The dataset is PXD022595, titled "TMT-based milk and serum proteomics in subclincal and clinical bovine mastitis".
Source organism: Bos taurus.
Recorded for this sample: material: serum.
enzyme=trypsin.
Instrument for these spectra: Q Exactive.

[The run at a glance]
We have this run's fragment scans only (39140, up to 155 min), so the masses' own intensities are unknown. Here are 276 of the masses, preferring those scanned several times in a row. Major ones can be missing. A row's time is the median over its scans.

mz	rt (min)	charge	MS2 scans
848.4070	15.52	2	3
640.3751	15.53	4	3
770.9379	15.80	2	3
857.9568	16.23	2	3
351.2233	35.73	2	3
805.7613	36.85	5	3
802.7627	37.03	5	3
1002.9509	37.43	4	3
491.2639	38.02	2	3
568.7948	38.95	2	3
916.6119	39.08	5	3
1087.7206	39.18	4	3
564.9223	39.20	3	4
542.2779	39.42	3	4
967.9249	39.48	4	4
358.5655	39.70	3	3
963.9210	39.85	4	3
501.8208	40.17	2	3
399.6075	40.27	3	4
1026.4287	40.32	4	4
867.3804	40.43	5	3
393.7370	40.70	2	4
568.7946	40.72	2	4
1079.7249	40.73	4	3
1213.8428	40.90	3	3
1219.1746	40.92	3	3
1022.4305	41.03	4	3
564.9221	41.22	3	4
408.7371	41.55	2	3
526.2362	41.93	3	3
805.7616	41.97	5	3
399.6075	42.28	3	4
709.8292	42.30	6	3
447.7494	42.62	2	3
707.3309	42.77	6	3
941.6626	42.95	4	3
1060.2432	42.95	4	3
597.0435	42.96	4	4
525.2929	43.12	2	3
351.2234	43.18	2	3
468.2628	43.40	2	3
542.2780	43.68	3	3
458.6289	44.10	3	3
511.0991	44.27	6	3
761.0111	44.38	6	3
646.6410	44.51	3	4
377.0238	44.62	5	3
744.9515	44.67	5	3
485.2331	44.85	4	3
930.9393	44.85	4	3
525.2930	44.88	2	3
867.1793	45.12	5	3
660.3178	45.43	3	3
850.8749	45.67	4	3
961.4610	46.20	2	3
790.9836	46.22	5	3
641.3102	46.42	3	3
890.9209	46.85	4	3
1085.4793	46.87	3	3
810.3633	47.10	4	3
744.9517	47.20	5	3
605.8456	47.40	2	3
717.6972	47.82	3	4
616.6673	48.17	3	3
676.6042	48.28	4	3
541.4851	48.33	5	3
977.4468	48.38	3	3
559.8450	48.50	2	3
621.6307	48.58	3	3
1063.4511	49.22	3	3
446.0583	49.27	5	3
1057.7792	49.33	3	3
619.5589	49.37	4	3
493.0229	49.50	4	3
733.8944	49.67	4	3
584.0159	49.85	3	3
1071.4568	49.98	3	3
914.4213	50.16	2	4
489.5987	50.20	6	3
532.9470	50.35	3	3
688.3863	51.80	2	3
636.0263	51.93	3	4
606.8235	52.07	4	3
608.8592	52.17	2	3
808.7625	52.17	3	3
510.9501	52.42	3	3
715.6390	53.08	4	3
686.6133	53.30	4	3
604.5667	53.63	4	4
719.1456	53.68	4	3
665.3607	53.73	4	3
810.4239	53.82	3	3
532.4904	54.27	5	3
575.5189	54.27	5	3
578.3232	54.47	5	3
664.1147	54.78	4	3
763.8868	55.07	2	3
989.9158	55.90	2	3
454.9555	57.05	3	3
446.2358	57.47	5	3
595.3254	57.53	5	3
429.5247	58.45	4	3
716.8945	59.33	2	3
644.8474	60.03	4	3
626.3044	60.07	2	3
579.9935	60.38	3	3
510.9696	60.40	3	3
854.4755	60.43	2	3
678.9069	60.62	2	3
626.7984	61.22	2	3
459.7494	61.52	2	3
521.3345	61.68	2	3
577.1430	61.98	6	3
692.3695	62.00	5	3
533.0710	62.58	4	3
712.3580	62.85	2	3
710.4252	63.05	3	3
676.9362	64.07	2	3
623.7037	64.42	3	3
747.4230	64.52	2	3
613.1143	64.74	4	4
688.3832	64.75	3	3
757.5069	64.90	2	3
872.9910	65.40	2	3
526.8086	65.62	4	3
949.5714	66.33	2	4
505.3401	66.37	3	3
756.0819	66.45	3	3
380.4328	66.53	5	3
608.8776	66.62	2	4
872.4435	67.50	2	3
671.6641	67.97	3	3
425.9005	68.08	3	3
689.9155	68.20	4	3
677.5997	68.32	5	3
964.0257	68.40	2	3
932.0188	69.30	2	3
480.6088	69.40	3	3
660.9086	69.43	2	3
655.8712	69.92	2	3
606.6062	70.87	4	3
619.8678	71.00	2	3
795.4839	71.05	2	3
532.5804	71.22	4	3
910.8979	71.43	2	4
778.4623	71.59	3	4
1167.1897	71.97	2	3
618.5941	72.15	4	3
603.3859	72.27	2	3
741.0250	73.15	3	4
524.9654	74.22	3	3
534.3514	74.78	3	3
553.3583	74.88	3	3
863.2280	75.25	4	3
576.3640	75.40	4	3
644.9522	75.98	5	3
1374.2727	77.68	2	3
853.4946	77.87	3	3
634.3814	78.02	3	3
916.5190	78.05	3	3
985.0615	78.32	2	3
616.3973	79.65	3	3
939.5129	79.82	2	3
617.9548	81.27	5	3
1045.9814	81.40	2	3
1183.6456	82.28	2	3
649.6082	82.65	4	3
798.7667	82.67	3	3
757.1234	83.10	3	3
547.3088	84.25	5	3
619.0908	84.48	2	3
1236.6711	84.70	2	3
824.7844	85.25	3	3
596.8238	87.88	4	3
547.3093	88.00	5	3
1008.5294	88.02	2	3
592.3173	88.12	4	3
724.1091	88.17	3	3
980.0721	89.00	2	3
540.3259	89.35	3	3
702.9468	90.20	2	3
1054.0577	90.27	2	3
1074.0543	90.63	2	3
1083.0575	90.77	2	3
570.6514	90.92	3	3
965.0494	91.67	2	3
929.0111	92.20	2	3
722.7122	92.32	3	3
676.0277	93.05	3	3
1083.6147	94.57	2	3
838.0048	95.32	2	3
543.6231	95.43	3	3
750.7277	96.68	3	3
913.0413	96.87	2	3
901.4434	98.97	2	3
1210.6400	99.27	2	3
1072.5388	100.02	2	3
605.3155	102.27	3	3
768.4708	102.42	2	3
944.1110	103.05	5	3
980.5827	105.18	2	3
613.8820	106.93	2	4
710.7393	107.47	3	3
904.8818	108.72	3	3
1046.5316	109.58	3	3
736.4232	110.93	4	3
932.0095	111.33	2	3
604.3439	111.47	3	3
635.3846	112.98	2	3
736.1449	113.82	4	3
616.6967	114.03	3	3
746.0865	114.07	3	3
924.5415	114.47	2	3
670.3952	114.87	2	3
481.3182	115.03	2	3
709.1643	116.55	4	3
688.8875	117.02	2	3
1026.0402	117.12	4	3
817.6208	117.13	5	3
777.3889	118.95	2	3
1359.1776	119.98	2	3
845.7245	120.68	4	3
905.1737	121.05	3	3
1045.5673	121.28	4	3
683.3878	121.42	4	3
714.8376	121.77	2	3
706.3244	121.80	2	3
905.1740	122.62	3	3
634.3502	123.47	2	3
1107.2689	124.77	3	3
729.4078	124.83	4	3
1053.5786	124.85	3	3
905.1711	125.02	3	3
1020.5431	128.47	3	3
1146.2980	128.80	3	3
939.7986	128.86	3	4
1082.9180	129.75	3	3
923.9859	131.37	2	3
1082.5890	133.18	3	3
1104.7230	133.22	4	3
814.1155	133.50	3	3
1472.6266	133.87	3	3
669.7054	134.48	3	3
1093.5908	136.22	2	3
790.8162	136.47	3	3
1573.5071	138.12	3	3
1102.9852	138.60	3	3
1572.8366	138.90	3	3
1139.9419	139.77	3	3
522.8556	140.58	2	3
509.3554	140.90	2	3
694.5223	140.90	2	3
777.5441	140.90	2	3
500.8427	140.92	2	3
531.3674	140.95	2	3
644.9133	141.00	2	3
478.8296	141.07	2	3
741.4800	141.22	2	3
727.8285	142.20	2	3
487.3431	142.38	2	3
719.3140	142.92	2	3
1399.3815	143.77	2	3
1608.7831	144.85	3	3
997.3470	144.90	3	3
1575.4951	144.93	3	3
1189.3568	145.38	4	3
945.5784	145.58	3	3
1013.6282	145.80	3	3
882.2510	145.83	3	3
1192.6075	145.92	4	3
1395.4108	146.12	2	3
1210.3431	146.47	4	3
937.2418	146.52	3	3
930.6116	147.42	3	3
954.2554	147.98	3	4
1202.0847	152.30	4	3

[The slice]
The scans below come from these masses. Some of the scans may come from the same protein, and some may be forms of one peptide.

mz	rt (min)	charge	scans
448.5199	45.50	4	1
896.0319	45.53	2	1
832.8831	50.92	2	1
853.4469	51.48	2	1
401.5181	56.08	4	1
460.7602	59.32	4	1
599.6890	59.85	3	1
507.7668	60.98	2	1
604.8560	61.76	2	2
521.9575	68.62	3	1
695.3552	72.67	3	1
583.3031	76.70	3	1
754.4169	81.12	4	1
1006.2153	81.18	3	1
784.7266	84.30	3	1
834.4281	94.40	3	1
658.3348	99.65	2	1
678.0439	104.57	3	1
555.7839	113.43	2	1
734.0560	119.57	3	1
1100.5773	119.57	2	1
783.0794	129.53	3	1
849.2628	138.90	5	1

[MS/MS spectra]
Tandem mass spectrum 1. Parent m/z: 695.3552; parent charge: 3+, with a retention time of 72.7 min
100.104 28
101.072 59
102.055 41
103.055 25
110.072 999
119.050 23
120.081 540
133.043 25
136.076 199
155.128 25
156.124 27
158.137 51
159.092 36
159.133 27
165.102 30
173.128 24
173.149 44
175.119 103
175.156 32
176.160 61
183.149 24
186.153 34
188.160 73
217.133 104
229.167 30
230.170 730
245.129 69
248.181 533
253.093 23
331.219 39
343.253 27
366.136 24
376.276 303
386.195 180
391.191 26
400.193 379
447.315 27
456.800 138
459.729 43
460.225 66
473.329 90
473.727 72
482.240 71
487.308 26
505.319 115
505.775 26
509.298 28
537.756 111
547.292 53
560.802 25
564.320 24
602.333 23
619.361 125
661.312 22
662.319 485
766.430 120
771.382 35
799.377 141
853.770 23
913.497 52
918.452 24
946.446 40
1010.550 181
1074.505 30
Peptide matches:
- (tmt)-TSEDHFQPFFNEK(tmt) 0.99
From: Prothrombin (F2, P00735)
Fragment annotation: Q immonium (101.072), E immonium (102.055), H immonium (110.072), F immonium (120.081), int. PF-CO (217.133), cleaved tag (230.170), int. PF (245.129), int. DH (253.093), b(1) (331.219), y(1) (376.276), b(5)-H2O++ (391.191), b(5)++ (400.193), b(6)++ (473.727), y(2)-H2O (487.308), y(2) (505.319), y(6)++ (505.775), b(7)++ (537.756), b(3) (547.292), y(7)-H2O++ (560.802), y(3)-NH3 (602.333), y(3) (619.361), b(4) (662.319), y(4) (766.430), a(5) (771.382), b(5) (799.377), y(5) (913.497), a(6) (918.452), b(6) (946.446), y(6) (1010.550), b(7) (1074.505)

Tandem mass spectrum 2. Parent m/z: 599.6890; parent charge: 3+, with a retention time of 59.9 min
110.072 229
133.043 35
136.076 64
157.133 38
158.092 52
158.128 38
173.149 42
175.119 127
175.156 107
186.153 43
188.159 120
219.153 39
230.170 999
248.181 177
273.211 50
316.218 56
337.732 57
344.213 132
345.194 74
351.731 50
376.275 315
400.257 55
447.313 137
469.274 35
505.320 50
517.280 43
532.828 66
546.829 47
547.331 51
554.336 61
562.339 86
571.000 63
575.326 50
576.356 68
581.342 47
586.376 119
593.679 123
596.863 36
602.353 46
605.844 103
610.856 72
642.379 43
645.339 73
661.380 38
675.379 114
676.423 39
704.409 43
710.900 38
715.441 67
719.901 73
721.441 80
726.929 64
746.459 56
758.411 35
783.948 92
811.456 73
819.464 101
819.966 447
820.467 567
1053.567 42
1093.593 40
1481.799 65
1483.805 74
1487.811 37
Peptide matches:
- (tmt)-DK(tmt)PPPNIELTGR with an M+2 precursor 0.40
- something unlisted 0.60
From: Complement component C7 (C7, Q29RQ1), if the peptide is right
Fragment annotation: y(1)-NH3 (158.092), y(1) (175.119), cleaved tag (230.170), b(1) (345.194), b(2)++ (351.731), b(3)++ (400.257), b(6)++ (554.336), b(7)-NH3++ (602.353), y(10) (1093.593)

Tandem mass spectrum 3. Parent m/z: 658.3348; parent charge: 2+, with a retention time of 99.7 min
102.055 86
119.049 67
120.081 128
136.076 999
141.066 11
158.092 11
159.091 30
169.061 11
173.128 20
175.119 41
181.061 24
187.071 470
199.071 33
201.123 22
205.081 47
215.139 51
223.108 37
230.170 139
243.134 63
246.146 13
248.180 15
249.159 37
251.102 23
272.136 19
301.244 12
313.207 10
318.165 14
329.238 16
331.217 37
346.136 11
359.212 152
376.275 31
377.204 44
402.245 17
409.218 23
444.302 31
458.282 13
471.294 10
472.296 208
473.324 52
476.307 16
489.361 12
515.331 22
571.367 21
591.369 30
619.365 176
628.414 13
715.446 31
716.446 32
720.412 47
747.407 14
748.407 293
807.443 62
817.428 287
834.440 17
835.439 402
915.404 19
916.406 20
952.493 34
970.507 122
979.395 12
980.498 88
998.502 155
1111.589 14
Peptide matches:
- (tmt)-ELFESYIEG 0.99
From: Prothrombin (F2, P00735)
Fragment annotation: E immonium (102.055), F immonium (120.081), Y immonium (136.076), y(2)-H2O (187.071), y(2) (205.081), int. IE-CO (215.139), int. SY-CO (223.108), cleaved tag (230.170), int. IE (243.134), int. SY (251.102), y(3) (318.165), a(1) (331.217), b(1) (359.212), a(2) (444.302), b(2) (472.296), a(3) (591.369), b(3) (619.365), a(4) (720.412), b(4) (748.407), a(5) (807.443), b(5)-H2O (817.428), b(5) (835.439), a(6) (970.507), b(6)-H2O (980.498), b(6) (998.502), b(7) (1111.589)

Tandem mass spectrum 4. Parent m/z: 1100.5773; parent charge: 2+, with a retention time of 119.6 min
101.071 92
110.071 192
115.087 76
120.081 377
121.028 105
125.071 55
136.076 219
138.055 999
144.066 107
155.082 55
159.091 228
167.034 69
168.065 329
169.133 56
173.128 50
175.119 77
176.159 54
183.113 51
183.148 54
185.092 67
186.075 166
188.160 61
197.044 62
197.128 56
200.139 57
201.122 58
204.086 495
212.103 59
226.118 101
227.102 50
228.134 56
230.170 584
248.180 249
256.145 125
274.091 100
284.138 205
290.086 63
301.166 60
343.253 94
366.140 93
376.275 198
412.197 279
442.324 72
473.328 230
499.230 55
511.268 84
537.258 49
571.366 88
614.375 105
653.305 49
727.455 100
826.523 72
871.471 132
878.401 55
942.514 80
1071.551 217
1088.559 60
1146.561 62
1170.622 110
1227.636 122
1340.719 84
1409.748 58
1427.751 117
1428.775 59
Peptide matches:
- (tmt)-IVEGQDAEVGLSPWQVML 0.99
From: Prothrombin (F2, P00735)
Fragment annotation: Q immonium (101.071), W immonium (159.091), cleaved tag (230.170), b(1) (343.253), b(2) (442.324), b(3) (571.366), b(6) (871.471), b(7) (942.514), b(8) (1071.551), b(9) (1170.622), b(10) (1227.636), b(11) (1340.719), b(12)-H2O (1409.748), b(12) (1427.751)

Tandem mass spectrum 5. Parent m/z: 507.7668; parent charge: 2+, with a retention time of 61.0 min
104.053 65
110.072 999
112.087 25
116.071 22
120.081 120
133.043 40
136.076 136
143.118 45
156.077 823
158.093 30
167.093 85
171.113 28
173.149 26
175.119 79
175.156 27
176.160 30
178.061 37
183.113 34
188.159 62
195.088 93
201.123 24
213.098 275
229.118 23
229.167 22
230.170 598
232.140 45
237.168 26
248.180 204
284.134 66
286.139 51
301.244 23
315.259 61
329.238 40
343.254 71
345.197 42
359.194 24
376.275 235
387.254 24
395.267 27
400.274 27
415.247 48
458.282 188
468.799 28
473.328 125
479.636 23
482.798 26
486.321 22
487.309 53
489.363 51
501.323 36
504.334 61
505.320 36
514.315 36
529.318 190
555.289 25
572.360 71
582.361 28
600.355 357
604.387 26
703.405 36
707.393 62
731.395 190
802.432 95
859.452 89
Peptide matches:
- (tmt)-LDAAMAGH 0.99
From: Vitronectin (VTN, Q3ZBS7)
Fragment annotation: M immonium (104.053), H immonium (110.072), y(1) (156.077), y(2)-H2O (195.088), y(2) (213.098), cleaved tag (230.170), y(3) (284.134), a(1) (315.259), b(1) (343.254), b(2) (458.282), a(3) (501.323), b(3) (529.318), a(4) (572.360), b(4) (600.355), a(5) (703.405), b(5) (731.395), b(6) (802.432), b(7) (859.452)

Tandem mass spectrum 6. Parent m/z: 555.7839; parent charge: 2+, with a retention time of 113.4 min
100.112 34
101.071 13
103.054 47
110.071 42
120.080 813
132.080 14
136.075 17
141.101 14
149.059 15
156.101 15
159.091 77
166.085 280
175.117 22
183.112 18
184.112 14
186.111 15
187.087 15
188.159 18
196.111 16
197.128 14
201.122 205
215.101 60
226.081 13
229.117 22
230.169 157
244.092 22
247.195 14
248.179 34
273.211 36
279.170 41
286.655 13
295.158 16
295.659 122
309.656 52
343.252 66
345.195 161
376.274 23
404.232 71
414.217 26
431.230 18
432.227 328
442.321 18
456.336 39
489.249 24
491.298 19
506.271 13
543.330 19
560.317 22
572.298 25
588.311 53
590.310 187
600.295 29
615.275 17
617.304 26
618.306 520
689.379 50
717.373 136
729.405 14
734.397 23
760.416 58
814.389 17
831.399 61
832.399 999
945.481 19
Peptide matches:
- (tmt)-DSWVDIF 0.99
From: Vitronectin (VTN, Q3ZBS7)
Fragment annotation: F immonium (120.080), W immonium (159.091), y(1) (166.085), int. DI-CO (201.122), int. VD (215.101), int. DI (229.117), cleaved tag (230.169), y(2) (279.170), b(1) (345.195), a(2) (404.232), b(2)-H2O (414.217), b(2) (432.227), a(3) (590.310), b(3)-H2O (600.295), b(3) (618.306), a(4) (689.379), b(4) (717.373), b(5)-H2O (814.389), b(5) (832.399), b(6) (945.481)

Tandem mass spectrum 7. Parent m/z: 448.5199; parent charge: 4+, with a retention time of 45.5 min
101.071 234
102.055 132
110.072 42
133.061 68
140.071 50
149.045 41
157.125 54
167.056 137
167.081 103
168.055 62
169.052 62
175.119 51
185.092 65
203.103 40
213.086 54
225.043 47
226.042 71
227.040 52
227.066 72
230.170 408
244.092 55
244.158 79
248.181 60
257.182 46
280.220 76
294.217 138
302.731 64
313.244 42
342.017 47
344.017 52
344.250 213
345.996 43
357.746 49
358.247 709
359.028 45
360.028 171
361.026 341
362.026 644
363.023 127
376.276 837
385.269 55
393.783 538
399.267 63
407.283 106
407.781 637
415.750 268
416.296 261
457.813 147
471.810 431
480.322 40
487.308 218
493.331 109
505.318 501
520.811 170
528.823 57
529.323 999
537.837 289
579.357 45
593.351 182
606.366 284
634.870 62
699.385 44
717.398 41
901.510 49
Peptide matches:
- (tmt)-K(tmt)QVQDQTEK(tmt) 0.99
From: Prothrombin (F2, P00735)
Fragment annotation: Q immonium (101.071), E immonium (102.055), cleaved tag (230.170), int. QD (244.092), y(2)-H2O++ (244.158), b(1)++ (294.217), b(2)++ (358.247), y(1) (376.276), b(3)-NH3++ (399.267), b(3)++ (407.781), b(4)++ (471.810), y(2)-H2O (487.308), y(2) (505.318), b(5)-NH3++ (520.811), b(5)++ (529.323), b(6)++ (593.351), y(3) (606.366), b(7)-H2O++ (634.870), y(4)-NH3 (717.398)

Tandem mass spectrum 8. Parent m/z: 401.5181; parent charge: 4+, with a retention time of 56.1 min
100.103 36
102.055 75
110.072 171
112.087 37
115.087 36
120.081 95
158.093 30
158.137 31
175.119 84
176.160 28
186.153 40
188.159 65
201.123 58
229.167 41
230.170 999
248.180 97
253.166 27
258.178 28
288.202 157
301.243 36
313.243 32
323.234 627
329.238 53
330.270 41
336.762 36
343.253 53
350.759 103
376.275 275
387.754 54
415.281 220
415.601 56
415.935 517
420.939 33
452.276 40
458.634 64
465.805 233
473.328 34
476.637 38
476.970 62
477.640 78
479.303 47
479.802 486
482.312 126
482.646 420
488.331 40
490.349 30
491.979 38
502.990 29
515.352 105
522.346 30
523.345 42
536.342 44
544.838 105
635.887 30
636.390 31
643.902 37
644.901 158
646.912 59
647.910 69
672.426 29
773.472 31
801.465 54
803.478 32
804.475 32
Peptide matches:
- (tmt)-LK(tmt)EEIRK(tmt) 0.90
Fragment annotation: E immonium (102.055), R-NH3 immonium (112.087), cleaved tag (230.170), y(2)-NH3++ (258.178), y(3)++ (323.234), b(1) (343.253), b(2)++ (350.759), y(1) (376.275), y(4)++ (387.754), b(3)++ (415.281), y(6)+++ (420.939), y(5)++ (452.276), b(4)++ (479.802), y(2)-NH3 (515.352), b(5)++ (536.342)

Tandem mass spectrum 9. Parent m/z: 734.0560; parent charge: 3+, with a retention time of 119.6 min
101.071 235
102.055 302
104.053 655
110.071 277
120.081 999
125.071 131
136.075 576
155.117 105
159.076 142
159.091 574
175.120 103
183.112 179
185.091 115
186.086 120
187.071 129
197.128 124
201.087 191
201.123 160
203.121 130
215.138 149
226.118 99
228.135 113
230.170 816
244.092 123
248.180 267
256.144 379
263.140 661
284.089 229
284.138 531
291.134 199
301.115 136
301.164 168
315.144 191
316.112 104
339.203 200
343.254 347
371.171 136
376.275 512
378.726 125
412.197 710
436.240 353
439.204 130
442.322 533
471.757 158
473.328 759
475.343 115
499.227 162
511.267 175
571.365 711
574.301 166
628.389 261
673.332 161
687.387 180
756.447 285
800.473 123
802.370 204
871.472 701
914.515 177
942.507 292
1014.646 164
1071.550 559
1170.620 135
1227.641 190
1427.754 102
The same neutral mass as scan 4, at another charge and at about the same time. Shared peaks include that scan's b(2), b(3), b(6), b(7), b(8), b(9), b(10) and b(12).
Peptide matches:
- (tmt)-IVEGQDAEVGLSPWQVML 0.99
From: Prothrombin (F2, P00735)
Fragment annotation: Q immonium (101.071), E immonium (102.055), M immonium (104.053), W immonium (159.091), cleaved tag (230.170), y(2) (263.140), int. GQD (301.115), int. DAE (316.112), b(1) (343.254), int. SPW (371.171), int. PWQ (412.197), b(2) (442.322), int. SPWQ (499.227), int. PWQV (511.267), b(3) (571.365), b(4) (628.389), b(5) (756.447), b(6) (871.472), a(7) (914.515), b(7) (942.507), b(8) (1071.550), b(9) (1170.620), b(10) (1227.641), b(12) (1427.754)

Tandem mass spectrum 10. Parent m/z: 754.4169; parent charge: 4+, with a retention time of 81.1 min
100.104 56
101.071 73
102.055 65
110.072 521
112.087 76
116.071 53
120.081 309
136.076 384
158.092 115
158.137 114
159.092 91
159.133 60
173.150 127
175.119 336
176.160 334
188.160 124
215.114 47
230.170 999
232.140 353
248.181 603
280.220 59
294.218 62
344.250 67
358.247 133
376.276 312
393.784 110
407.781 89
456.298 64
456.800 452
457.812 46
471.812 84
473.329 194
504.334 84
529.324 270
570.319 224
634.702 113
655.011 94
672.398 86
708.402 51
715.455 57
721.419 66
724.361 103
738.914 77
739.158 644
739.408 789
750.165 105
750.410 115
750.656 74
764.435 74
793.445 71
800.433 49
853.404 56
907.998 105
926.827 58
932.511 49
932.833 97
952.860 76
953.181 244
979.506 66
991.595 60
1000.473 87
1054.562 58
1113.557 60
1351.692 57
Against scan 7, this peptide measures about 1223.59 Da heavier. The peaks in common include scan 7's b(1)++, b(2)++, b(3)++, b(4)++ and b(5)++.
Peptide matches:
- (tmt)-K(tmt)QVQDQTEK(tmt)ELFESYIEGR 0.99
From: Prothrombin (F2, P00735)
Fragment annotation: Q immonium (101.071), E immonium (102.055), R-NH3 immonium (112.087), F immonium (120.081), Y immonium (136.076), y(1)-NH3 (158.092), y(1) (175.119), y(2)-NH3 (215.114), cleaved tag (230.170), y(2) (232.140), b(1)++ (294.218), b(2)++ (358.247), b(3)++ (407.781), b(4)++ (471.812), b(5)++ (529.324), b(10)+++ (634.702), b(11)+++ (672.398), b(8)++ (708.402), b(12)+++ (721.419), y(6) (724.361), prec-NH3++++ (750.165), prec-NH3++++ isotope (750.410), prec-NH3++++ 2nd isotope (750.656), b(13)+++ (764.435), b(14)+++ (793.445), y(11)++ (800.433), y(7) (853.404), y(14)++ (979.506), y(8) (1000.473), y(9) (1113.557)

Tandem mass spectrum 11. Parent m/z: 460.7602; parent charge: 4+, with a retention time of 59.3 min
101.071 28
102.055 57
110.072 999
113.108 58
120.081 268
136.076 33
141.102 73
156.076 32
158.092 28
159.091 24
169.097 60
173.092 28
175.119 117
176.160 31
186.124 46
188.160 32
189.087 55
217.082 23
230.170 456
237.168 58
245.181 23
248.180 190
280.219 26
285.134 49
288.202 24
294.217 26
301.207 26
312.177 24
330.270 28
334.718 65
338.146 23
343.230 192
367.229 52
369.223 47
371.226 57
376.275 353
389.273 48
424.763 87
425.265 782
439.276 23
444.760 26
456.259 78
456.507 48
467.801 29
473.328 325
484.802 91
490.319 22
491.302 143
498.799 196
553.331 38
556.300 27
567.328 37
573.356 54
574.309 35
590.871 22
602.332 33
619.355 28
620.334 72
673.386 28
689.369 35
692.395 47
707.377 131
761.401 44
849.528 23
Peptide matches:
- (tmt)-K(tmt)FDFHSEDK(tmt) 0.99
From: Complement component C7 (C7, Q29RQ1)
Fragment annotation: E immonium (102.055), H immonium (110.072), F immonium (120.081), int. SE-CO (189.087), int. SE (217.082), cleaved tag (230.170), int. FH (285.134), b(1)++ (294.217), y(1) (376.275), b(3)++ (425.265), prec-H2O++++ (456.259), prec-NH3++++ (456.507), y(2) (491.302), b(4)++ (498.799), b(5)++ (567.328), y(3)-H2O (602.332), y(4)-H2O (689.369), y(4) (707.377), b(3) (849.528)

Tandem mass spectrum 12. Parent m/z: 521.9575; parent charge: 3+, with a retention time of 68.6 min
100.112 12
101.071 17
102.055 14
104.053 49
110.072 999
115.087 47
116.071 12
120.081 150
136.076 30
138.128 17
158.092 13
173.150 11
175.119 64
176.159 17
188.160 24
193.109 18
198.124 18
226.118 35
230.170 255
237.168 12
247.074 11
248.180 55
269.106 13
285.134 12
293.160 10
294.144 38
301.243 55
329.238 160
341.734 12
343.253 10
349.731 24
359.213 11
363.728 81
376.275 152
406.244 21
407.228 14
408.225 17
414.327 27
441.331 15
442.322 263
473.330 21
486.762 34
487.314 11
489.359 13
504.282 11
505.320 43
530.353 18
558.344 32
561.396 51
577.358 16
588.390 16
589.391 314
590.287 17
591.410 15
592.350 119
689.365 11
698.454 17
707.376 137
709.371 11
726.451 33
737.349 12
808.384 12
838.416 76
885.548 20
Peptide matches:
- (tmt)-VIFHMDSEK(tmt) 0.99
From: Complement component C7 (C7, Q29RQ1)
Fragment annotation: E immonium (102.055), M immonium (104.053), H immonium (110.072), F immonium (120.081), cleaved tag (230.170), int. MD (247.074), int. HM (269.106), int. FH (285.134), a(1) (301.243), b(1) (329.238), b(4)++ (363.728), y(1) (376.275), a(2) (414.327), b(2) (442.322), b(6)++ (486.762), y(2) (505.320), a(3) (561.396), b(3) (589.391), y(3) (592.350), y(4)-H2O (689.365), a(4) (698.454), y(4) (707.376), b(4) (726.451), y(5) (838.416)

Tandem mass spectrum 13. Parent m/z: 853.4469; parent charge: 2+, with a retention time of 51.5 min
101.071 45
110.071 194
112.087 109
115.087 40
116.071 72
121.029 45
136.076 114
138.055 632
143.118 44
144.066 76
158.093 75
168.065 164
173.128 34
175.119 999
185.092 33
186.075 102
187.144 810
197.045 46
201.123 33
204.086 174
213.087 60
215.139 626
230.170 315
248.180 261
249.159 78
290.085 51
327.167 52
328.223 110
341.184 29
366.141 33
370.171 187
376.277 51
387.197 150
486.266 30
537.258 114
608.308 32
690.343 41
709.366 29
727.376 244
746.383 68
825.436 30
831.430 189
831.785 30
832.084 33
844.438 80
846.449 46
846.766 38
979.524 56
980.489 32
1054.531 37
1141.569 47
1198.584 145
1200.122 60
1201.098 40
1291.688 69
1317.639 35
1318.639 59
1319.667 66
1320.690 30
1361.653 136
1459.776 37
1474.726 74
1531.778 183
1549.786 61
Peptide matches:
- TIIYGSTSRPSGVPDR 0.90
From: Ig lamda chain variable region (A0A6B9SE37)
Fragment annotation: R-NH3 immonium (112.087), Y immonium (136.076), y(1)-NH3 (158.093), y(1) (175.119), int. PS (185.092), a(2) (187.144), int. PD (213.087), b(2) (215.139), b(3) (328.223), int. PSGV (341.184), y(3)-NH3 (370.171), y(3) (387.197), y(4) (486.266), y(12)++ (608.308), y(7)-H2O (709.366), y(7) (727.376), y(14)++ (746.383), prec-H2O++ (844.438), b(9) (979.524), y(10)-NH3 (1054.531), y(11)-NH3 (1141.569), y(12)-NH3 (1198.584), y(13)-NH3 (1361.653), y(14)-NH3 (1474.726), b(15) (1531.778)

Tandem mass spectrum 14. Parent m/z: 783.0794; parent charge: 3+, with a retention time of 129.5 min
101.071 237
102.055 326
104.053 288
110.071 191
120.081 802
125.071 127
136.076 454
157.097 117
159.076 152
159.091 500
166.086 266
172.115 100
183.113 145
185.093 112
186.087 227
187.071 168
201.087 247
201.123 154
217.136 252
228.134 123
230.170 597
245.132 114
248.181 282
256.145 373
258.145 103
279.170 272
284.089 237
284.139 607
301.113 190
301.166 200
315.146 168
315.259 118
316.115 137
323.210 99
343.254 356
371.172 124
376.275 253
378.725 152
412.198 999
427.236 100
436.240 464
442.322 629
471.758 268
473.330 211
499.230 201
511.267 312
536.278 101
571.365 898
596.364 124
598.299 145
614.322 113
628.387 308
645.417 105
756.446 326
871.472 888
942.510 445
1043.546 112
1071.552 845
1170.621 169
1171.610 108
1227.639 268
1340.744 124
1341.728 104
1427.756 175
Relative to scan 9, this peptide measures about 147.07 Da heavier. Recurring here: that scan's b(4), b(5), b(6), b(7), b(8), b(9), b(10) and b(12).
Peptide matches:
- (tmt)-IVEGQDAEVGLSPWQVMLF 0.99
From: Prothrombin (F2, P00735)
Fragment annotation: Q immonium (101.071), E immonium (102.055), M immonium (104.053), F immonium (120.081), int. VG (157.097), int. EG-CO (159.076), W immonium (159.091), y(1) (166.086), int. LS-H2O (183.113), int. SP (185.093), int. GQ (186.087), int. EG (187.071), int. AE (201.087), int. LS (201.123), int. ML-CO (217.136), int. QV (228.134), cleaved tag (230.170), int. ML (245.132), int. PW-CO (256.145), int. GLS (258.145), y(2) (279.170), int. PW (284.139), int. GQD (301.113), int. WQ (315.146), a(1) (315.259), int. DAE (316.115), b(1) (343.254), int. SPW (371.172), int. PWQ (412.198), b(2) (442.322), int. SPWQ (499.230), int. PWQV (511.267), b(3) (571.365), b(4) (628.387), b(5) (756.446), b(6) (871.472), b(7) (942.510), b(8) (1071.552), b(9) (1170.621), b(10) (1227.639), b(12) (1427.756)

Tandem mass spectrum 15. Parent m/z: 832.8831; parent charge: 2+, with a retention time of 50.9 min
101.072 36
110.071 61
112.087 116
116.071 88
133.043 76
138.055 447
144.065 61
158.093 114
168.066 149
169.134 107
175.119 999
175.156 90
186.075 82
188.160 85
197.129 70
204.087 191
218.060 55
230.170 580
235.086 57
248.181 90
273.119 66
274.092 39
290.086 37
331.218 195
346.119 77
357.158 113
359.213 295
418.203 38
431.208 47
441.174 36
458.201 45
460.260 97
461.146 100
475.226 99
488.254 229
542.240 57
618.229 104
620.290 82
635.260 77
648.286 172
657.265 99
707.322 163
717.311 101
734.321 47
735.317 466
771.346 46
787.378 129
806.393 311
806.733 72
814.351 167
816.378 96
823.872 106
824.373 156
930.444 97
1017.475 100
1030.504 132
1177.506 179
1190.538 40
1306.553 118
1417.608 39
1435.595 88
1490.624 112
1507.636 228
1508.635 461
Peptide matches:
- (tmt)-EEC(cam)SVPVC(cam)GQDR 0.99
From: Prothrombin (F2, P00735)
Fragment annotation: Q immonium (101.072), R-NH3 immonium (112.087), C(cam) immonium (133.043), y(1)-NH3 (158.093), int. VP-CO (169.134), y(1) (175.119), int. VP (197.129), int. C(cam)G (218.060), cleaved tag (230.170), y(2)-NH3 (273.119), a(1) (331.218), int. C(cam)GQ (346.119), int. PVC(cam) (357.158), b(1) (359.213), y(3) (418.203), y(4)-NH3 (458.201), a(2) (460.260), int. C(cam)GQD (461.146), y(4) (475.226), b(2) (488.254), int. PVC(cam)GQ (542.240), y(5)-NH3 (618.229), a(3) (620.290), y(5) (635.260), b(3) (648.286), int. PVC(cam)GQD (657.265), a(4) (707.322), b(4)-H2O (717.311), y(6) (734.321), b(4) (735.317), y(7)-NH3 (814.351), b(5)-H2O (816.378), prec-H2O++ (823.872), prec-NH3++ (824.373), y(8) (930.444), y(9) (1017.475), b(7) (1030.504), y(10) (1177.506), b(8) (1190.538), y(11) (1306.553)

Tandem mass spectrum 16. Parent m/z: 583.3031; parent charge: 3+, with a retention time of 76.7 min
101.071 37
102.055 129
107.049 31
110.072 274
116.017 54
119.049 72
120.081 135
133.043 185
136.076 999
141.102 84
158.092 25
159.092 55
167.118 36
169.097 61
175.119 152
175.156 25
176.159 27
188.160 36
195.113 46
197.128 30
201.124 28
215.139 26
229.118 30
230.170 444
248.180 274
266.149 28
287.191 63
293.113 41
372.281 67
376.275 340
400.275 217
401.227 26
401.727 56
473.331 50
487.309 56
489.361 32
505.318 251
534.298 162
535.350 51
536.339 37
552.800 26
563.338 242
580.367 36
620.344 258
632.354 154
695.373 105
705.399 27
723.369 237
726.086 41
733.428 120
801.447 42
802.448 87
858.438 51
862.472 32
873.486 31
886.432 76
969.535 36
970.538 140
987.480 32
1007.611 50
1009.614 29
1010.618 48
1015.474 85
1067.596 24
Peptide matches:
- (tmt)-GLYC(cam)YELDEK(tmt) 0.99
From: Vitronectin (VTN, Q3ZBS7)
Fragment annotation: E immonium (102.055), C(cam) immonium (133.043), Y immonium (136.076), int. LD-CO (201.124), int. LD (229.118), cleaved tag (230.170), b(1) (287.191), int. YE (293.113), a(2) (372.281), y(1) (376.275), b(2) (400.275), y(2)-H2O (487.309), y(2) (505.318), b(3) (563.338), y(3) (620.344), a(4) (695.373), b(4) (723.369), y(4) (733.428), a(5) (858.438), y(5) (862.472), b(5) (886.432), a(6) (987.480), b(6) (1015.474)

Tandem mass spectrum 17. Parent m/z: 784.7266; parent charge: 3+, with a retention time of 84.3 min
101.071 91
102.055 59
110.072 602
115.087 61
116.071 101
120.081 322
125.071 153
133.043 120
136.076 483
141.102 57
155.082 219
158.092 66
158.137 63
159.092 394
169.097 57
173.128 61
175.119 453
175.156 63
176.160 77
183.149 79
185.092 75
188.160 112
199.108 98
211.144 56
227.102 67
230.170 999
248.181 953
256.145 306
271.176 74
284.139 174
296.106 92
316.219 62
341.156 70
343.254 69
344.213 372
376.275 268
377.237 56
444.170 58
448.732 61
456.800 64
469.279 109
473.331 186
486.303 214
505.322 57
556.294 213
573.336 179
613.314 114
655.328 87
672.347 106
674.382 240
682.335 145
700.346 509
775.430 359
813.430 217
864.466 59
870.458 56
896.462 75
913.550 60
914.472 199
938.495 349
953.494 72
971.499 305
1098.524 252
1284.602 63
Peptide matches:
- (tmt)-NPDGSITGPWC(cam)YTTSPTLR 0.90
From: Prothrombin (F2, P00735)
Fragment annotation: C(cam) immonium (133.043), Y immonium (136.076), int. GP (155.082), y(1)-NH3 (158.092), W immonium (159.092), y(1) (175.119), int. SP (185.092), int. PT (199.108), cleaved tag (230.170), int. PW-CO (256.145), y(2)-NH3 (271.176), int. PW (284.139), a(1) (316.219), b(1) (344.213), int. PWC(cam) (444.170), y(4)-NH3 (469.279), y(4) (486.303), b(3) (556.294), y(5) (573.336), b(4) (613.314), a(5) (672.347), y(6) (674.382), b(5)-H2O (682.335), b(5) (700.346), y(7) (775.430), b(6) (813.430), b(7)-H2O (896.462), b(7) (914.472), y(8) (938.495), b(8)-H2O (953.494), b(8) (971.499), y(9) (1098.524), y(10) (1284.602)

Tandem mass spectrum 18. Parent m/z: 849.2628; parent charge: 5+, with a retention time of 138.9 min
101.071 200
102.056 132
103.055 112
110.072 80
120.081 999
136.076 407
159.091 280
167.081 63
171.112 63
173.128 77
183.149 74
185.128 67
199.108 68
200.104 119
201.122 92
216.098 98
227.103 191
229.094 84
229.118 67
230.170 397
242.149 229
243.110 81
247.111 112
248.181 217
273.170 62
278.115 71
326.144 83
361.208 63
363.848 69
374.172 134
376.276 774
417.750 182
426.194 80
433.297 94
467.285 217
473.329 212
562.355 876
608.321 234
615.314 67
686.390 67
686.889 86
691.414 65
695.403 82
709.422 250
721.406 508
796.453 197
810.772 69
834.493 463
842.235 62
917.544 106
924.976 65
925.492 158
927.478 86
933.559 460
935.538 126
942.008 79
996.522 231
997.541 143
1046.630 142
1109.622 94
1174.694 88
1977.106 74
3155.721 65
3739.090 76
Peptide matches:
- (tmt)-SYQLLVLQNTVEVAQFINNNPEFLQLAESFWK(tmt) with an M+1 precursor 0.80
- something unlisted 0.20
From: Complement component C7 (C7, Q29RQ1), if the peptide is right
Fragment annotation: Q immonium (101.071), E immonium (102.056), F immonium (120.081), Y immonium (136.076), W immonium (159.091), int. VA (171.112), int. TV-CO (173.128), int. LA (185.128), int. PE-CO (199.108), int. AQ (200.104), int. TV (201.122), int. NT (216.098), int. PE (227.103), int. NN (229.094), int. VE (229.118), cleaved tag (230.170), int. QL (242.149), int. QN (243.110), y(2)-NH3++ (273.170), int. NNP (326.144), int. PEF (374.172), y(1) (376.276), y(2) (562.355), b(3) (608.321), int. PEFLQ (615.314), y(3)-H2O (691.414), y(3) (709.422), b(4) (721.406), y(4) (796.453), b(5) (834.493), y(5) (925.492), b(6) (933.559), y(6) (996.522), b(7) (1046.630), y(7) (1109.622), b(8) (1174.694)

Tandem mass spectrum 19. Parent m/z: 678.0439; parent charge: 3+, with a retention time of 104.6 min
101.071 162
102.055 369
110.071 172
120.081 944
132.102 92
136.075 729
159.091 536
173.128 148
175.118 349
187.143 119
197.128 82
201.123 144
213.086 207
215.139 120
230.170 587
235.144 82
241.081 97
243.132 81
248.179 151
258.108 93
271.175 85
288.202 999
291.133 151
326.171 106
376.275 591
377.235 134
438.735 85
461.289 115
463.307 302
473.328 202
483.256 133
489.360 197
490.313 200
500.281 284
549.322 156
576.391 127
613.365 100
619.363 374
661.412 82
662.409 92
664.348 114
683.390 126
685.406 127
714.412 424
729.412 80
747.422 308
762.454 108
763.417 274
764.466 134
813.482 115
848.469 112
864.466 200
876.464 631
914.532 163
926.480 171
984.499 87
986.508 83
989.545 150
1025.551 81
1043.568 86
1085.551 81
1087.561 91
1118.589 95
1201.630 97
Peptide matches:
- (tmt)-FLEQELETVTIPDLR 0.99
From: Phospholipid transfer protein (PLTP, Q58DL9)
Fragment annotation: Q immonium (101.071), E immonium (102.055), F immonium (120.081), int. TV-CO (173.128), y(1) (175.118), int. TI-CO (187.143), int. TI-H2O (197.128), int. TV (201.123), int. PD (213.086), int. TI (215.139), cleaved tag (230.170), int. LE (243.132), int. EQ (258.108), y(2)-NH3 (271.175), y(2) (288.202), int. IPD (326.171), b(1) (377.235), y(4)-NH3 (483.256), y(4) (500.281), y(5) (613.365), b(3) (619.363), y(6) (714.412), b(4)-H2O (729.412), b(4) (747.422), y(7) (813.482), a(5) (848.469), b(5) (876.464), y(8) (914.532), b(6) (989.545), y(9)-H2O (1025.551), y(9) (1043.568), b(7) (1118.589), b(8)-H2O (1201.630)

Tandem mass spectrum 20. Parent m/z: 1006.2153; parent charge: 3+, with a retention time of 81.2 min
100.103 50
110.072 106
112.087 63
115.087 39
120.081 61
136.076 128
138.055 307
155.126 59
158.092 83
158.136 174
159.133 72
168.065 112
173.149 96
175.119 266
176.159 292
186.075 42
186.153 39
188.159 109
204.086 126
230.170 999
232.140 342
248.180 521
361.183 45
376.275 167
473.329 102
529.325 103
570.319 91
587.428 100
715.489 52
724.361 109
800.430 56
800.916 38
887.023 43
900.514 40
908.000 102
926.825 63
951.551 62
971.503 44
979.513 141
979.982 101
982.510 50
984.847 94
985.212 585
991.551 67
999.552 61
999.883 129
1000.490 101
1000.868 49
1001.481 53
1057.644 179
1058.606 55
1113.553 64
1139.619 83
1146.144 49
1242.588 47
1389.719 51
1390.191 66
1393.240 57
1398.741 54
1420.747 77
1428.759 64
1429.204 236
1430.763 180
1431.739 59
Peptide matches:
- (tmt)-K(tmt)QVQDQTEK(tmt)ELFESYIEGR with an M+2 precursor 0.99
From: Prothrombin (F2, P00735)
Fragment annotation: R-NH3 immonium (112.087), F immonium (120.081), Y immonium (136.076), y(1)-NH3 (158.092), y(1) (175.119), cleaved tag (230.170), y(2) (232.140), y(3) (361.183), b(5)++ (529.325), b(1) (587.428), b(2) (715.489), y(6) (724.361), y(11)++ (800.430), b(9)++ (887.023), b(10)++ (951.551), y(14)++ (979.513), prec-H2O+++ (999.552), prec-NH3+++ (999.883), y(8) (1000.490), b(5) (1057.644), y(9) (1113.553), b(13)++ (1146.144), y(10) (1242.588), b(8)-NH3 (1398.741), b(18)++ (1420.747)

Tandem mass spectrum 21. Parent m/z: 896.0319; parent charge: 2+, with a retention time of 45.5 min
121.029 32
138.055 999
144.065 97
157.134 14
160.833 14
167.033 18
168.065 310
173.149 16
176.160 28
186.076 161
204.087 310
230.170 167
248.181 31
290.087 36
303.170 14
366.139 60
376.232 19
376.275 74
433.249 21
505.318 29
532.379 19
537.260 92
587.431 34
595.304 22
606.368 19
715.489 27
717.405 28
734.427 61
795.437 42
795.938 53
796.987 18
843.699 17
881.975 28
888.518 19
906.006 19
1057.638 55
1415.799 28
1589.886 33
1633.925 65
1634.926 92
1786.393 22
Same neutral mass as scan 7, in a different charge state and at about the same time. The peaks in common include that scan's y(1), y(2) and y(3).
Peptide matches:
- (tmt)-K(tmt)QVQDQTEK(tmt) 0.90
From: Prothrombin (F2, P00735)
Fragment annotation: cleaved tag (230.170), y(1) (376.275), y(2) (505.318), b(1) (587.431), y(3) (606.368), b(2) (715.489), y(4)-NH3 (717.405), y(4) (734.427), b(5) (1057.638), b(8) (1415.799)

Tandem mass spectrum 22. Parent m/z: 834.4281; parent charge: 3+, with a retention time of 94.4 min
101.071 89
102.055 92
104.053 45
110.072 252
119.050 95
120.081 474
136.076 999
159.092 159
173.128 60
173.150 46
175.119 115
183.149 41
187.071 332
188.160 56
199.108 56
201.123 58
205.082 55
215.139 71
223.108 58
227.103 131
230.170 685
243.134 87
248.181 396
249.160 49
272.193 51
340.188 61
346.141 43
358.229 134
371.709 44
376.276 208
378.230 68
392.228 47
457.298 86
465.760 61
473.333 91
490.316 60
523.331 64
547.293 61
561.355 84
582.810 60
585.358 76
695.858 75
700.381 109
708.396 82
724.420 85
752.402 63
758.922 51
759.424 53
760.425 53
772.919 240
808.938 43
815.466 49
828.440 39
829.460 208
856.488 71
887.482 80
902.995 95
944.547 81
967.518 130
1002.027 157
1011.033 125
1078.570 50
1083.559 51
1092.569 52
Peptide matches:
- (tmt)-QVQDQTEK(tmt)ELFESYIEG 0.99
From: Prothrombin (F2, P00735)
Fragment annotation: Q immonium (101.071), E immonium (102.055), F immonium (120.081), Y immonium (136.076), y(2)-H2O (187.071), y(2) (205.082), int. EL-CO (215.139), cleaved tag (230.170), int. EL (243.134), b(1) (358.229), b(2) (457.298), b(3) (585.358), b(4) (700.381), b(8)++ (708.396), b(9)++ (772.919), b(5) (828.440), b(10)++ (829.460), b(11)++ (902.995), b(12)++ (967.518), b(13)-H2O++ (1002.027), b(13)++ (1011.033), b(14)-H2O++ (1083.559), b(14)++ (1092.569)

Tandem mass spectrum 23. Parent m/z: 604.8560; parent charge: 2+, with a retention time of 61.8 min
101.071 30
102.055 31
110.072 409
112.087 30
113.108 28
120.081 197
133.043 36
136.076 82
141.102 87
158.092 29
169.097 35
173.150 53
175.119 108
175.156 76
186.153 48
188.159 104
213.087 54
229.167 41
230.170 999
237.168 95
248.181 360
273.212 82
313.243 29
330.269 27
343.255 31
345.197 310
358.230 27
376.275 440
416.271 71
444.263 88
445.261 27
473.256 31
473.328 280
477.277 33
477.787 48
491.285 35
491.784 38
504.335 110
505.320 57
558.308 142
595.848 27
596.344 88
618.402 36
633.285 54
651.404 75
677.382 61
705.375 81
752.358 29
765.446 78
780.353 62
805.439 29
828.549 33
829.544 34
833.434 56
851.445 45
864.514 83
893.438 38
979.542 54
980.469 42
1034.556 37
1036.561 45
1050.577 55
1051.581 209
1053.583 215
Peptide matches:
- (tmt)-N(deam)VGGGAFK(tmt) 0.95
From: Retroelement silencing factor 1 (RESF1, A0A3Q1M436)
Fragment annotation: F immonium (120.081), cleaved tag (230.170), b(1) (345.197), y(1) (376.275), a(2) (416.271), b(2) (444.263), b(4) (558.308), prec-H2O++ (595.848), prec-NH3++ (596.344), y(4) (651.404), y(6) (765.446), a(7) (805.439), b(7) (833.434), y(7) (864.514)

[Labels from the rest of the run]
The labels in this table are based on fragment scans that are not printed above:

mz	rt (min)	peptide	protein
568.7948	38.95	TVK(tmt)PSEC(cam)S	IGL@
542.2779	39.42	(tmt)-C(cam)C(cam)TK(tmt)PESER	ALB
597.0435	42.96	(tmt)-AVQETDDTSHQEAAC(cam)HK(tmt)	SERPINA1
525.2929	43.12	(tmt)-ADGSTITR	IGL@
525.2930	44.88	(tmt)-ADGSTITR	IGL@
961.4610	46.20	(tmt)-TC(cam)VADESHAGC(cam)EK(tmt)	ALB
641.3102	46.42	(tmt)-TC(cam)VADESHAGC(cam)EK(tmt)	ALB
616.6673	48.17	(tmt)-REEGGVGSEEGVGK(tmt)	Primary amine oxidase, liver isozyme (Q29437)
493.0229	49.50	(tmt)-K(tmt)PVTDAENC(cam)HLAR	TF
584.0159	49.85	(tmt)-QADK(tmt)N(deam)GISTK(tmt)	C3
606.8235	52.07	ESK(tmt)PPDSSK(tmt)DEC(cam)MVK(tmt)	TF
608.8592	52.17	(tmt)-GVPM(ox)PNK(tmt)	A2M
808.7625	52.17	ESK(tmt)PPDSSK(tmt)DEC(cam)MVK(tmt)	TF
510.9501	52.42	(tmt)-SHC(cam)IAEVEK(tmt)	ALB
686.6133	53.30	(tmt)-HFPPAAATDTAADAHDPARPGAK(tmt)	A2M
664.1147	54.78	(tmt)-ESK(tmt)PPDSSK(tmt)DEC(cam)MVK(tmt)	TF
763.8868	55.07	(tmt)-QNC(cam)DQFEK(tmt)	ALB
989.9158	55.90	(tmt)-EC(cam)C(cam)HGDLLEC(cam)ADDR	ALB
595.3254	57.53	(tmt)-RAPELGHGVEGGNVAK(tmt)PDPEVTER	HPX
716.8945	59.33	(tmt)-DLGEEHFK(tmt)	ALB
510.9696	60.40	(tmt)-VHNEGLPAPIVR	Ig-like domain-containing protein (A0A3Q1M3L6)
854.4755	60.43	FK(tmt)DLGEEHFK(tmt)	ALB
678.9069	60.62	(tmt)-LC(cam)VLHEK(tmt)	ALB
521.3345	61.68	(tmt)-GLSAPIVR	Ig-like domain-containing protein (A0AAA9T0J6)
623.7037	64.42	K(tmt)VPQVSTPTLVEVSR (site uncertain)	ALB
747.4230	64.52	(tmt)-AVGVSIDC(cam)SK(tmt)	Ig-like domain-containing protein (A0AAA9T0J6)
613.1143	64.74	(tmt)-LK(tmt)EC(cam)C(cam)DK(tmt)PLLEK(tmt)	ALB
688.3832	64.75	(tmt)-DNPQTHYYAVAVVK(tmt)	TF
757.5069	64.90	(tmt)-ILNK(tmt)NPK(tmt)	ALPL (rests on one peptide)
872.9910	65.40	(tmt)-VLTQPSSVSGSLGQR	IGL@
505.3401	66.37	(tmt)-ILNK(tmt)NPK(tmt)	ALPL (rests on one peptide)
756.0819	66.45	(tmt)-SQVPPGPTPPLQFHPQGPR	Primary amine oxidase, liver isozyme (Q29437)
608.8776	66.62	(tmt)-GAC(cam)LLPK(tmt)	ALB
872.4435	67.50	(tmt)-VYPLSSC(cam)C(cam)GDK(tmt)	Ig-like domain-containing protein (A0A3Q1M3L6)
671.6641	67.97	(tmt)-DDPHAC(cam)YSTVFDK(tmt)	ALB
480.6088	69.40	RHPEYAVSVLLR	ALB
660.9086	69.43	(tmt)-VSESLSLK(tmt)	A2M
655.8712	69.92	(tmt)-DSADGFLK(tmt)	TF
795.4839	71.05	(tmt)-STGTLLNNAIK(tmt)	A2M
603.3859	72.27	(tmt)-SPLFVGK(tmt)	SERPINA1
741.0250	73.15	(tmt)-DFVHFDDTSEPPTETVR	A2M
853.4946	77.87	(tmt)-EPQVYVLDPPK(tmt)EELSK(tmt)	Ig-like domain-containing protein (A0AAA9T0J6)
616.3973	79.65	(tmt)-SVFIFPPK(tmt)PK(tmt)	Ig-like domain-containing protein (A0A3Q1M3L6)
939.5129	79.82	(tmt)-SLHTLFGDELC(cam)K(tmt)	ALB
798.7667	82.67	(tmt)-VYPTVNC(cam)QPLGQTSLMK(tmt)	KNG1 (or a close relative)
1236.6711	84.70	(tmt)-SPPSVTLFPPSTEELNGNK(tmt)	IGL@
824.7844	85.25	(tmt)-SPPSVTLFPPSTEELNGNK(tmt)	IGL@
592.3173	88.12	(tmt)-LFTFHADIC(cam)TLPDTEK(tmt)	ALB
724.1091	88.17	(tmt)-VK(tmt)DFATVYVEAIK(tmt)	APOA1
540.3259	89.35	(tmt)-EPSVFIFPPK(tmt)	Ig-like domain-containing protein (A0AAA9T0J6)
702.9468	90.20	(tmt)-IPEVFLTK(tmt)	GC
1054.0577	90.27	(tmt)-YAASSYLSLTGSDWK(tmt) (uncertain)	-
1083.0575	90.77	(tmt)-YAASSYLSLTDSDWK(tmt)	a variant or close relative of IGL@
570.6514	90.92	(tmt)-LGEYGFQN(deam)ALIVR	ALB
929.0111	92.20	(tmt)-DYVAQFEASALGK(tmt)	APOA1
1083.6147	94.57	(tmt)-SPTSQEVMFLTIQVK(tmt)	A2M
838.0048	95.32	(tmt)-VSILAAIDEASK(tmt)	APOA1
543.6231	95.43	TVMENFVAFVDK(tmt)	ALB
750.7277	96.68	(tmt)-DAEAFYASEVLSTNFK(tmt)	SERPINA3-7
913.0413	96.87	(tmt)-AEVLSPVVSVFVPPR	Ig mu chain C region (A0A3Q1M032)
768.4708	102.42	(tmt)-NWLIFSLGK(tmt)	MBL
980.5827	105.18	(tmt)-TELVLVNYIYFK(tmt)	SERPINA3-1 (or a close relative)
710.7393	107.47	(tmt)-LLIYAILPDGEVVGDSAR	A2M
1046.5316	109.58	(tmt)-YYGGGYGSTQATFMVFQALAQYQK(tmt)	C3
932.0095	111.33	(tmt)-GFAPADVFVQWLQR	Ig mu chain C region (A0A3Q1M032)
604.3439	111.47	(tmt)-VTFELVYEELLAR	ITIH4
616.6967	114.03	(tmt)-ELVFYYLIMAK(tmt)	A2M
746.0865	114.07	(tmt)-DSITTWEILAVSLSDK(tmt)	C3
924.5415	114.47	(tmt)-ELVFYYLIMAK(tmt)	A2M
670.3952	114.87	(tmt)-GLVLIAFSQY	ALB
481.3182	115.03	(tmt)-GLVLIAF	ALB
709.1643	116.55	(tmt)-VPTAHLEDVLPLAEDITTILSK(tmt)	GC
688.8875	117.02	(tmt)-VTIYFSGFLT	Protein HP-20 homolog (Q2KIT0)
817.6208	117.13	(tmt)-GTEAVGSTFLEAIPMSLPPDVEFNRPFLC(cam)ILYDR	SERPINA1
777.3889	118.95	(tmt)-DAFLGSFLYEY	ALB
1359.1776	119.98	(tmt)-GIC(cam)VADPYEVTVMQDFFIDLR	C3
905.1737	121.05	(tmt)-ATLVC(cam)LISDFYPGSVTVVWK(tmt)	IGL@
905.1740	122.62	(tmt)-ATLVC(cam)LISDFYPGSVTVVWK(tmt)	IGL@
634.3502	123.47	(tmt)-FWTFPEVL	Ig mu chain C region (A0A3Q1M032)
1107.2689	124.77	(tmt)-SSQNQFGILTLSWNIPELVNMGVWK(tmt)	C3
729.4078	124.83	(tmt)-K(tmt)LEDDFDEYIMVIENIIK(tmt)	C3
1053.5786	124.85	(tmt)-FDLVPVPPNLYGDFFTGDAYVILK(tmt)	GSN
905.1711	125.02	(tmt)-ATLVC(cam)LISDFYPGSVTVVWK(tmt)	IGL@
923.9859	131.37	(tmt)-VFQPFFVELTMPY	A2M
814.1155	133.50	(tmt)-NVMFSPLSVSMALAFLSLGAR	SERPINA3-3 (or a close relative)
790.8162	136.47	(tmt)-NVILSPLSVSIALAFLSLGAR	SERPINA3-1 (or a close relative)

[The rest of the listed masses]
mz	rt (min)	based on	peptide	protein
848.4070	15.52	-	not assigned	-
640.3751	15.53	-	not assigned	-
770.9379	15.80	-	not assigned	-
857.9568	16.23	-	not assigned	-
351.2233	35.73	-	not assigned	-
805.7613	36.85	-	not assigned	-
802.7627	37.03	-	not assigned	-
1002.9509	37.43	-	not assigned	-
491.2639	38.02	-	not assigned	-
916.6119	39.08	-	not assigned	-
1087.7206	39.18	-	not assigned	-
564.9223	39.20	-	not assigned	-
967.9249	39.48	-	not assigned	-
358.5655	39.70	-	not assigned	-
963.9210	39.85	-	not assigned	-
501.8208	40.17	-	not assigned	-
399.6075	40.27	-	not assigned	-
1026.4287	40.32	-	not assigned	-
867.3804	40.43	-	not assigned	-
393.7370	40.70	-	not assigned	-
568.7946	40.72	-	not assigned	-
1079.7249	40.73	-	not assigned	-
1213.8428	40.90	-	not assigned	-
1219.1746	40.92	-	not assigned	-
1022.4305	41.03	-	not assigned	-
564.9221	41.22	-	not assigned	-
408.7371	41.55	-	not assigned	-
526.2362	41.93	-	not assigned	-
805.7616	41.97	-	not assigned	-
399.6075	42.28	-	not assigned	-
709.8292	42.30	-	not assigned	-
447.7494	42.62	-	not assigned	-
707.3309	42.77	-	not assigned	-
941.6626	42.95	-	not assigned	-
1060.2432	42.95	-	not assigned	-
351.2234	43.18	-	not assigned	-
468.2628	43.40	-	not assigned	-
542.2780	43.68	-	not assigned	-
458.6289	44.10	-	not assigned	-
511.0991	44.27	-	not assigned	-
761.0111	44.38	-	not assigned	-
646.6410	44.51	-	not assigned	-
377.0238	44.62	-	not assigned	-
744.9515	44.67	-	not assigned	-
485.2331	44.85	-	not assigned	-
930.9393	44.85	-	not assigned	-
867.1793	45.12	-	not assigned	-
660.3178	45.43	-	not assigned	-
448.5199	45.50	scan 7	(tmt)-K(tmt)QVQDQTEK(tmt)	F2
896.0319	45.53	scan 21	(tmt)-K(tmt)QVQDQTEK(tmt)	F2
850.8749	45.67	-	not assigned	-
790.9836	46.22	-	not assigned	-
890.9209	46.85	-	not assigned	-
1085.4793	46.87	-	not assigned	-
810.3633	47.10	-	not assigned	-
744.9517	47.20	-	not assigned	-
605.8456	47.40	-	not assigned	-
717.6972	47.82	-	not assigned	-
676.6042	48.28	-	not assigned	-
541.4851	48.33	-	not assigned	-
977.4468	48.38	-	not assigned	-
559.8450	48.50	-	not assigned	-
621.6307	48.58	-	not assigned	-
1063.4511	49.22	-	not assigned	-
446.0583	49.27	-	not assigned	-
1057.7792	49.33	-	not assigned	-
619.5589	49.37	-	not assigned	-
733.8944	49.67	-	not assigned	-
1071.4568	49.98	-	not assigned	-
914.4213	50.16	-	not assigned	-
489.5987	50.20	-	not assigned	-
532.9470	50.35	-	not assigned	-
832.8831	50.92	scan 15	(tmt)-EEC(cam)SVPVC(cam)GQDR	F2
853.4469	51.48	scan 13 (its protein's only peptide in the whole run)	TIIYGSTSRPSGVPDR	Ig lamda chain variable region (A0A6B9SE37) (rests on one peptide)
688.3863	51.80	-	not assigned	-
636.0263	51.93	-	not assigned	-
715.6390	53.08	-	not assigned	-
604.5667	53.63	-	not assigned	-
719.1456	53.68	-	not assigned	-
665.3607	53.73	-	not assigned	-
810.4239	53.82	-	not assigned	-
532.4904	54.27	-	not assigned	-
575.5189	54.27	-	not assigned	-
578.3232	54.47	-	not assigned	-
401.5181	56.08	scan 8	(tmt)-LK(tmt)EEIRK(tmt)	-
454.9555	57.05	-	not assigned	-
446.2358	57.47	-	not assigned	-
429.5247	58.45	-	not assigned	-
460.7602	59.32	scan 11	(tmt)-K(tmt)FDFHSEDK(tmt)	C7
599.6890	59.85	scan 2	(tmt)-DK(tmt)PPPNIELTGR with an M+2 precursor (only a guess)	C7, if the peptide is right
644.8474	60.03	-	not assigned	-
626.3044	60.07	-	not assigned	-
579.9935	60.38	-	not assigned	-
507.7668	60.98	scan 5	(tmt)-LDAAMAGH	VTN
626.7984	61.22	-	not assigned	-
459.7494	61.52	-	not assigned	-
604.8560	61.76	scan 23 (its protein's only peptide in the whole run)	(tmt)-N(deam)VGGGAFK(tmt)	RESF1 (rests on one peptide)
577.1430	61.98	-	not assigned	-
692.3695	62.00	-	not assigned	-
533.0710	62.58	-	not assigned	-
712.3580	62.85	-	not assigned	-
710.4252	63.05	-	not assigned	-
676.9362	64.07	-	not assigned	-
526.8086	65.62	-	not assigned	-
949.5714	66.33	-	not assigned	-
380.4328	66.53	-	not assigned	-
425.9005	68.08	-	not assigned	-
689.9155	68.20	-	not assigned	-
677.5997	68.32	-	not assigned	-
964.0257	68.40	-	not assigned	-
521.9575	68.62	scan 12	(tmt)-VIFHMDSEK(tmt)	C7
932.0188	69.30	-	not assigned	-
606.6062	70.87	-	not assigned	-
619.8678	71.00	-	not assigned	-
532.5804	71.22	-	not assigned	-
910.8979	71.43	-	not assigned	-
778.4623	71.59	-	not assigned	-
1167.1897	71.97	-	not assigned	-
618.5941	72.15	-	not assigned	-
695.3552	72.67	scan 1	(tmt)-TSEDHFQPFFNEK(tmt)	F2
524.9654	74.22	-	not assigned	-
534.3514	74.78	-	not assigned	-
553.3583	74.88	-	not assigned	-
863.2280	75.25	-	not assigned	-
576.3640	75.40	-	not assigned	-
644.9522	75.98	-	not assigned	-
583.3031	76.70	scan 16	(tmt)-GLYC(cam)YELDEK(tmt)	VTN
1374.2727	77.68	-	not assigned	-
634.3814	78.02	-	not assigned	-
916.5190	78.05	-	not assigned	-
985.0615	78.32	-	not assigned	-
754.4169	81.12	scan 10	(tmt)-K(tmt)QVQDQTEK(tmt)ELFESYIEGR	F2
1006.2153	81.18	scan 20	(tmt)-K(tmt)QVQDQTEK(tmt)ELFESYIEGR with an M+2 precursor	F2
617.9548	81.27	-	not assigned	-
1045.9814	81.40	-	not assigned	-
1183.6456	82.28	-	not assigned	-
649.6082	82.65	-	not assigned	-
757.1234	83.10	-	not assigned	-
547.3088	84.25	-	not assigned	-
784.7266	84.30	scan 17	(tmt)-NPDGSITGPWC(cam)YTTSPTLR	F2
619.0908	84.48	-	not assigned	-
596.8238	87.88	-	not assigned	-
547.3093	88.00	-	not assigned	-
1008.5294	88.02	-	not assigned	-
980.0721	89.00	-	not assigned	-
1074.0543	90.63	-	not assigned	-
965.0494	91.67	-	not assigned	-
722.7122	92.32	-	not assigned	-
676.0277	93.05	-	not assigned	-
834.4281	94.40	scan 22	(tmt)-QVQDQTEK(tmt)ELFESYIEG	F2
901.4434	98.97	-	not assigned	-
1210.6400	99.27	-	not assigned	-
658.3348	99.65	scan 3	(tmt)-ELFESYIEG	F2
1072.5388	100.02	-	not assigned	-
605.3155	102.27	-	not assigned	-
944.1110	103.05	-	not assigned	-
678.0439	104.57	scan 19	(tmt)-FLEQELETVTIPDLR	PLTP
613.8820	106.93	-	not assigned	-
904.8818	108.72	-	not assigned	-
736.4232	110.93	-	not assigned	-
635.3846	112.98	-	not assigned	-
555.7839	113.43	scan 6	(tmt)-DSWVDIF	VTN
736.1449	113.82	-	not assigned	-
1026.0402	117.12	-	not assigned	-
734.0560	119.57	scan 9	(tmt)-IVEGQDAEVGLSPWQVML	F2
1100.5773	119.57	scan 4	(tmt)-IVEGQDAEVGLSPWQVML	F2
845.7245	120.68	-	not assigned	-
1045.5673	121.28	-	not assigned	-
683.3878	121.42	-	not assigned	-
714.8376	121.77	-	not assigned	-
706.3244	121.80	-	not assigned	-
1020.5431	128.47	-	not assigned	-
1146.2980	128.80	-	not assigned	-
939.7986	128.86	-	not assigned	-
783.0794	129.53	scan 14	(tmt)-IVEGQDAEVGLSPWQVMLF	F2
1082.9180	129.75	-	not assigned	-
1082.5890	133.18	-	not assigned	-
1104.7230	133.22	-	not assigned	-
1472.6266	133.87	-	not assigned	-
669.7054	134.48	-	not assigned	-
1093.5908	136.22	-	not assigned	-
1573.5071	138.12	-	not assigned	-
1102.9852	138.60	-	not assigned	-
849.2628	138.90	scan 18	(tmt)-SYQLLVLQNTVEVAQFINNNPEFLQLAESFWK(tmt) with an M+1 precursor (uncertain)	C7, if the peptide is right
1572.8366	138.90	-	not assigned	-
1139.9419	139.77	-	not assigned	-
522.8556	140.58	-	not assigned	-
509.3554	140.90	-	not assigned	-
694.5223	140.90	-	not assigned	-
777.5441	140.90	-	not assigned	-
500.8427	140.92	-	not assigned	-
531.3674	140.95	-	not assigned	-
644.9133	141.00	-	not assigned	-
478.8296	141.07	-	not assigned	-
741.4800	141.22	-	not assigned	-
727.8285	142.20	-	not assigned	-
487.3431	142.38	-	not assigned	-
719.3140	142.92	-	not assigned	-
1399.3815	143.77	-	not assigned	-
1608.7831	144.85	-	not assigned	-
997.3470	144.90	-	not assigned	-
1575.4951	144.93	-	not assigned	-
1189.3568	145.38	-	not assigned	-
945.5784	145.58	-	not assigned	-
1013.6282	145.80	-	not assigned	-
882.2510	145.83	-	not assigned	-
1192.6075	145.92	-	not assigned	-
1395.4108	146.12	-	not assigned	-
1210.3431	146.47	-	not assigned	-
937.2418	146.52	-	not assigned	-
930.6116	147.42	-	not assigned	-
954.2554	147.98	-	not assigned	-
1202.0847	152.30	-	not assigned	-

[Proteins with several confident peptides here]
- Scans 1, 3, 4, 7, 9, 10, 14, 15, 17, 20, 21 and 22: 9 peptides of Prothrombin (F2, P00735). These scans cover residues 160-178, 180-191, 318-330 and 348-385 of its 625 residues.
- Scans 5, 6 and 16: 3 peptides of Vitronectin (VTN, Q3ZBS7). These scans cover residues 173-182, 307-313 and 342-349 of its 476 residues.
- Scans 11 and 12: 2 peptides of Complement component C7 (C7, Q29RQ1). These scans cover residues 315-323 and 326-334 of its 843 residues. Scans 2 and 18 may belong here too.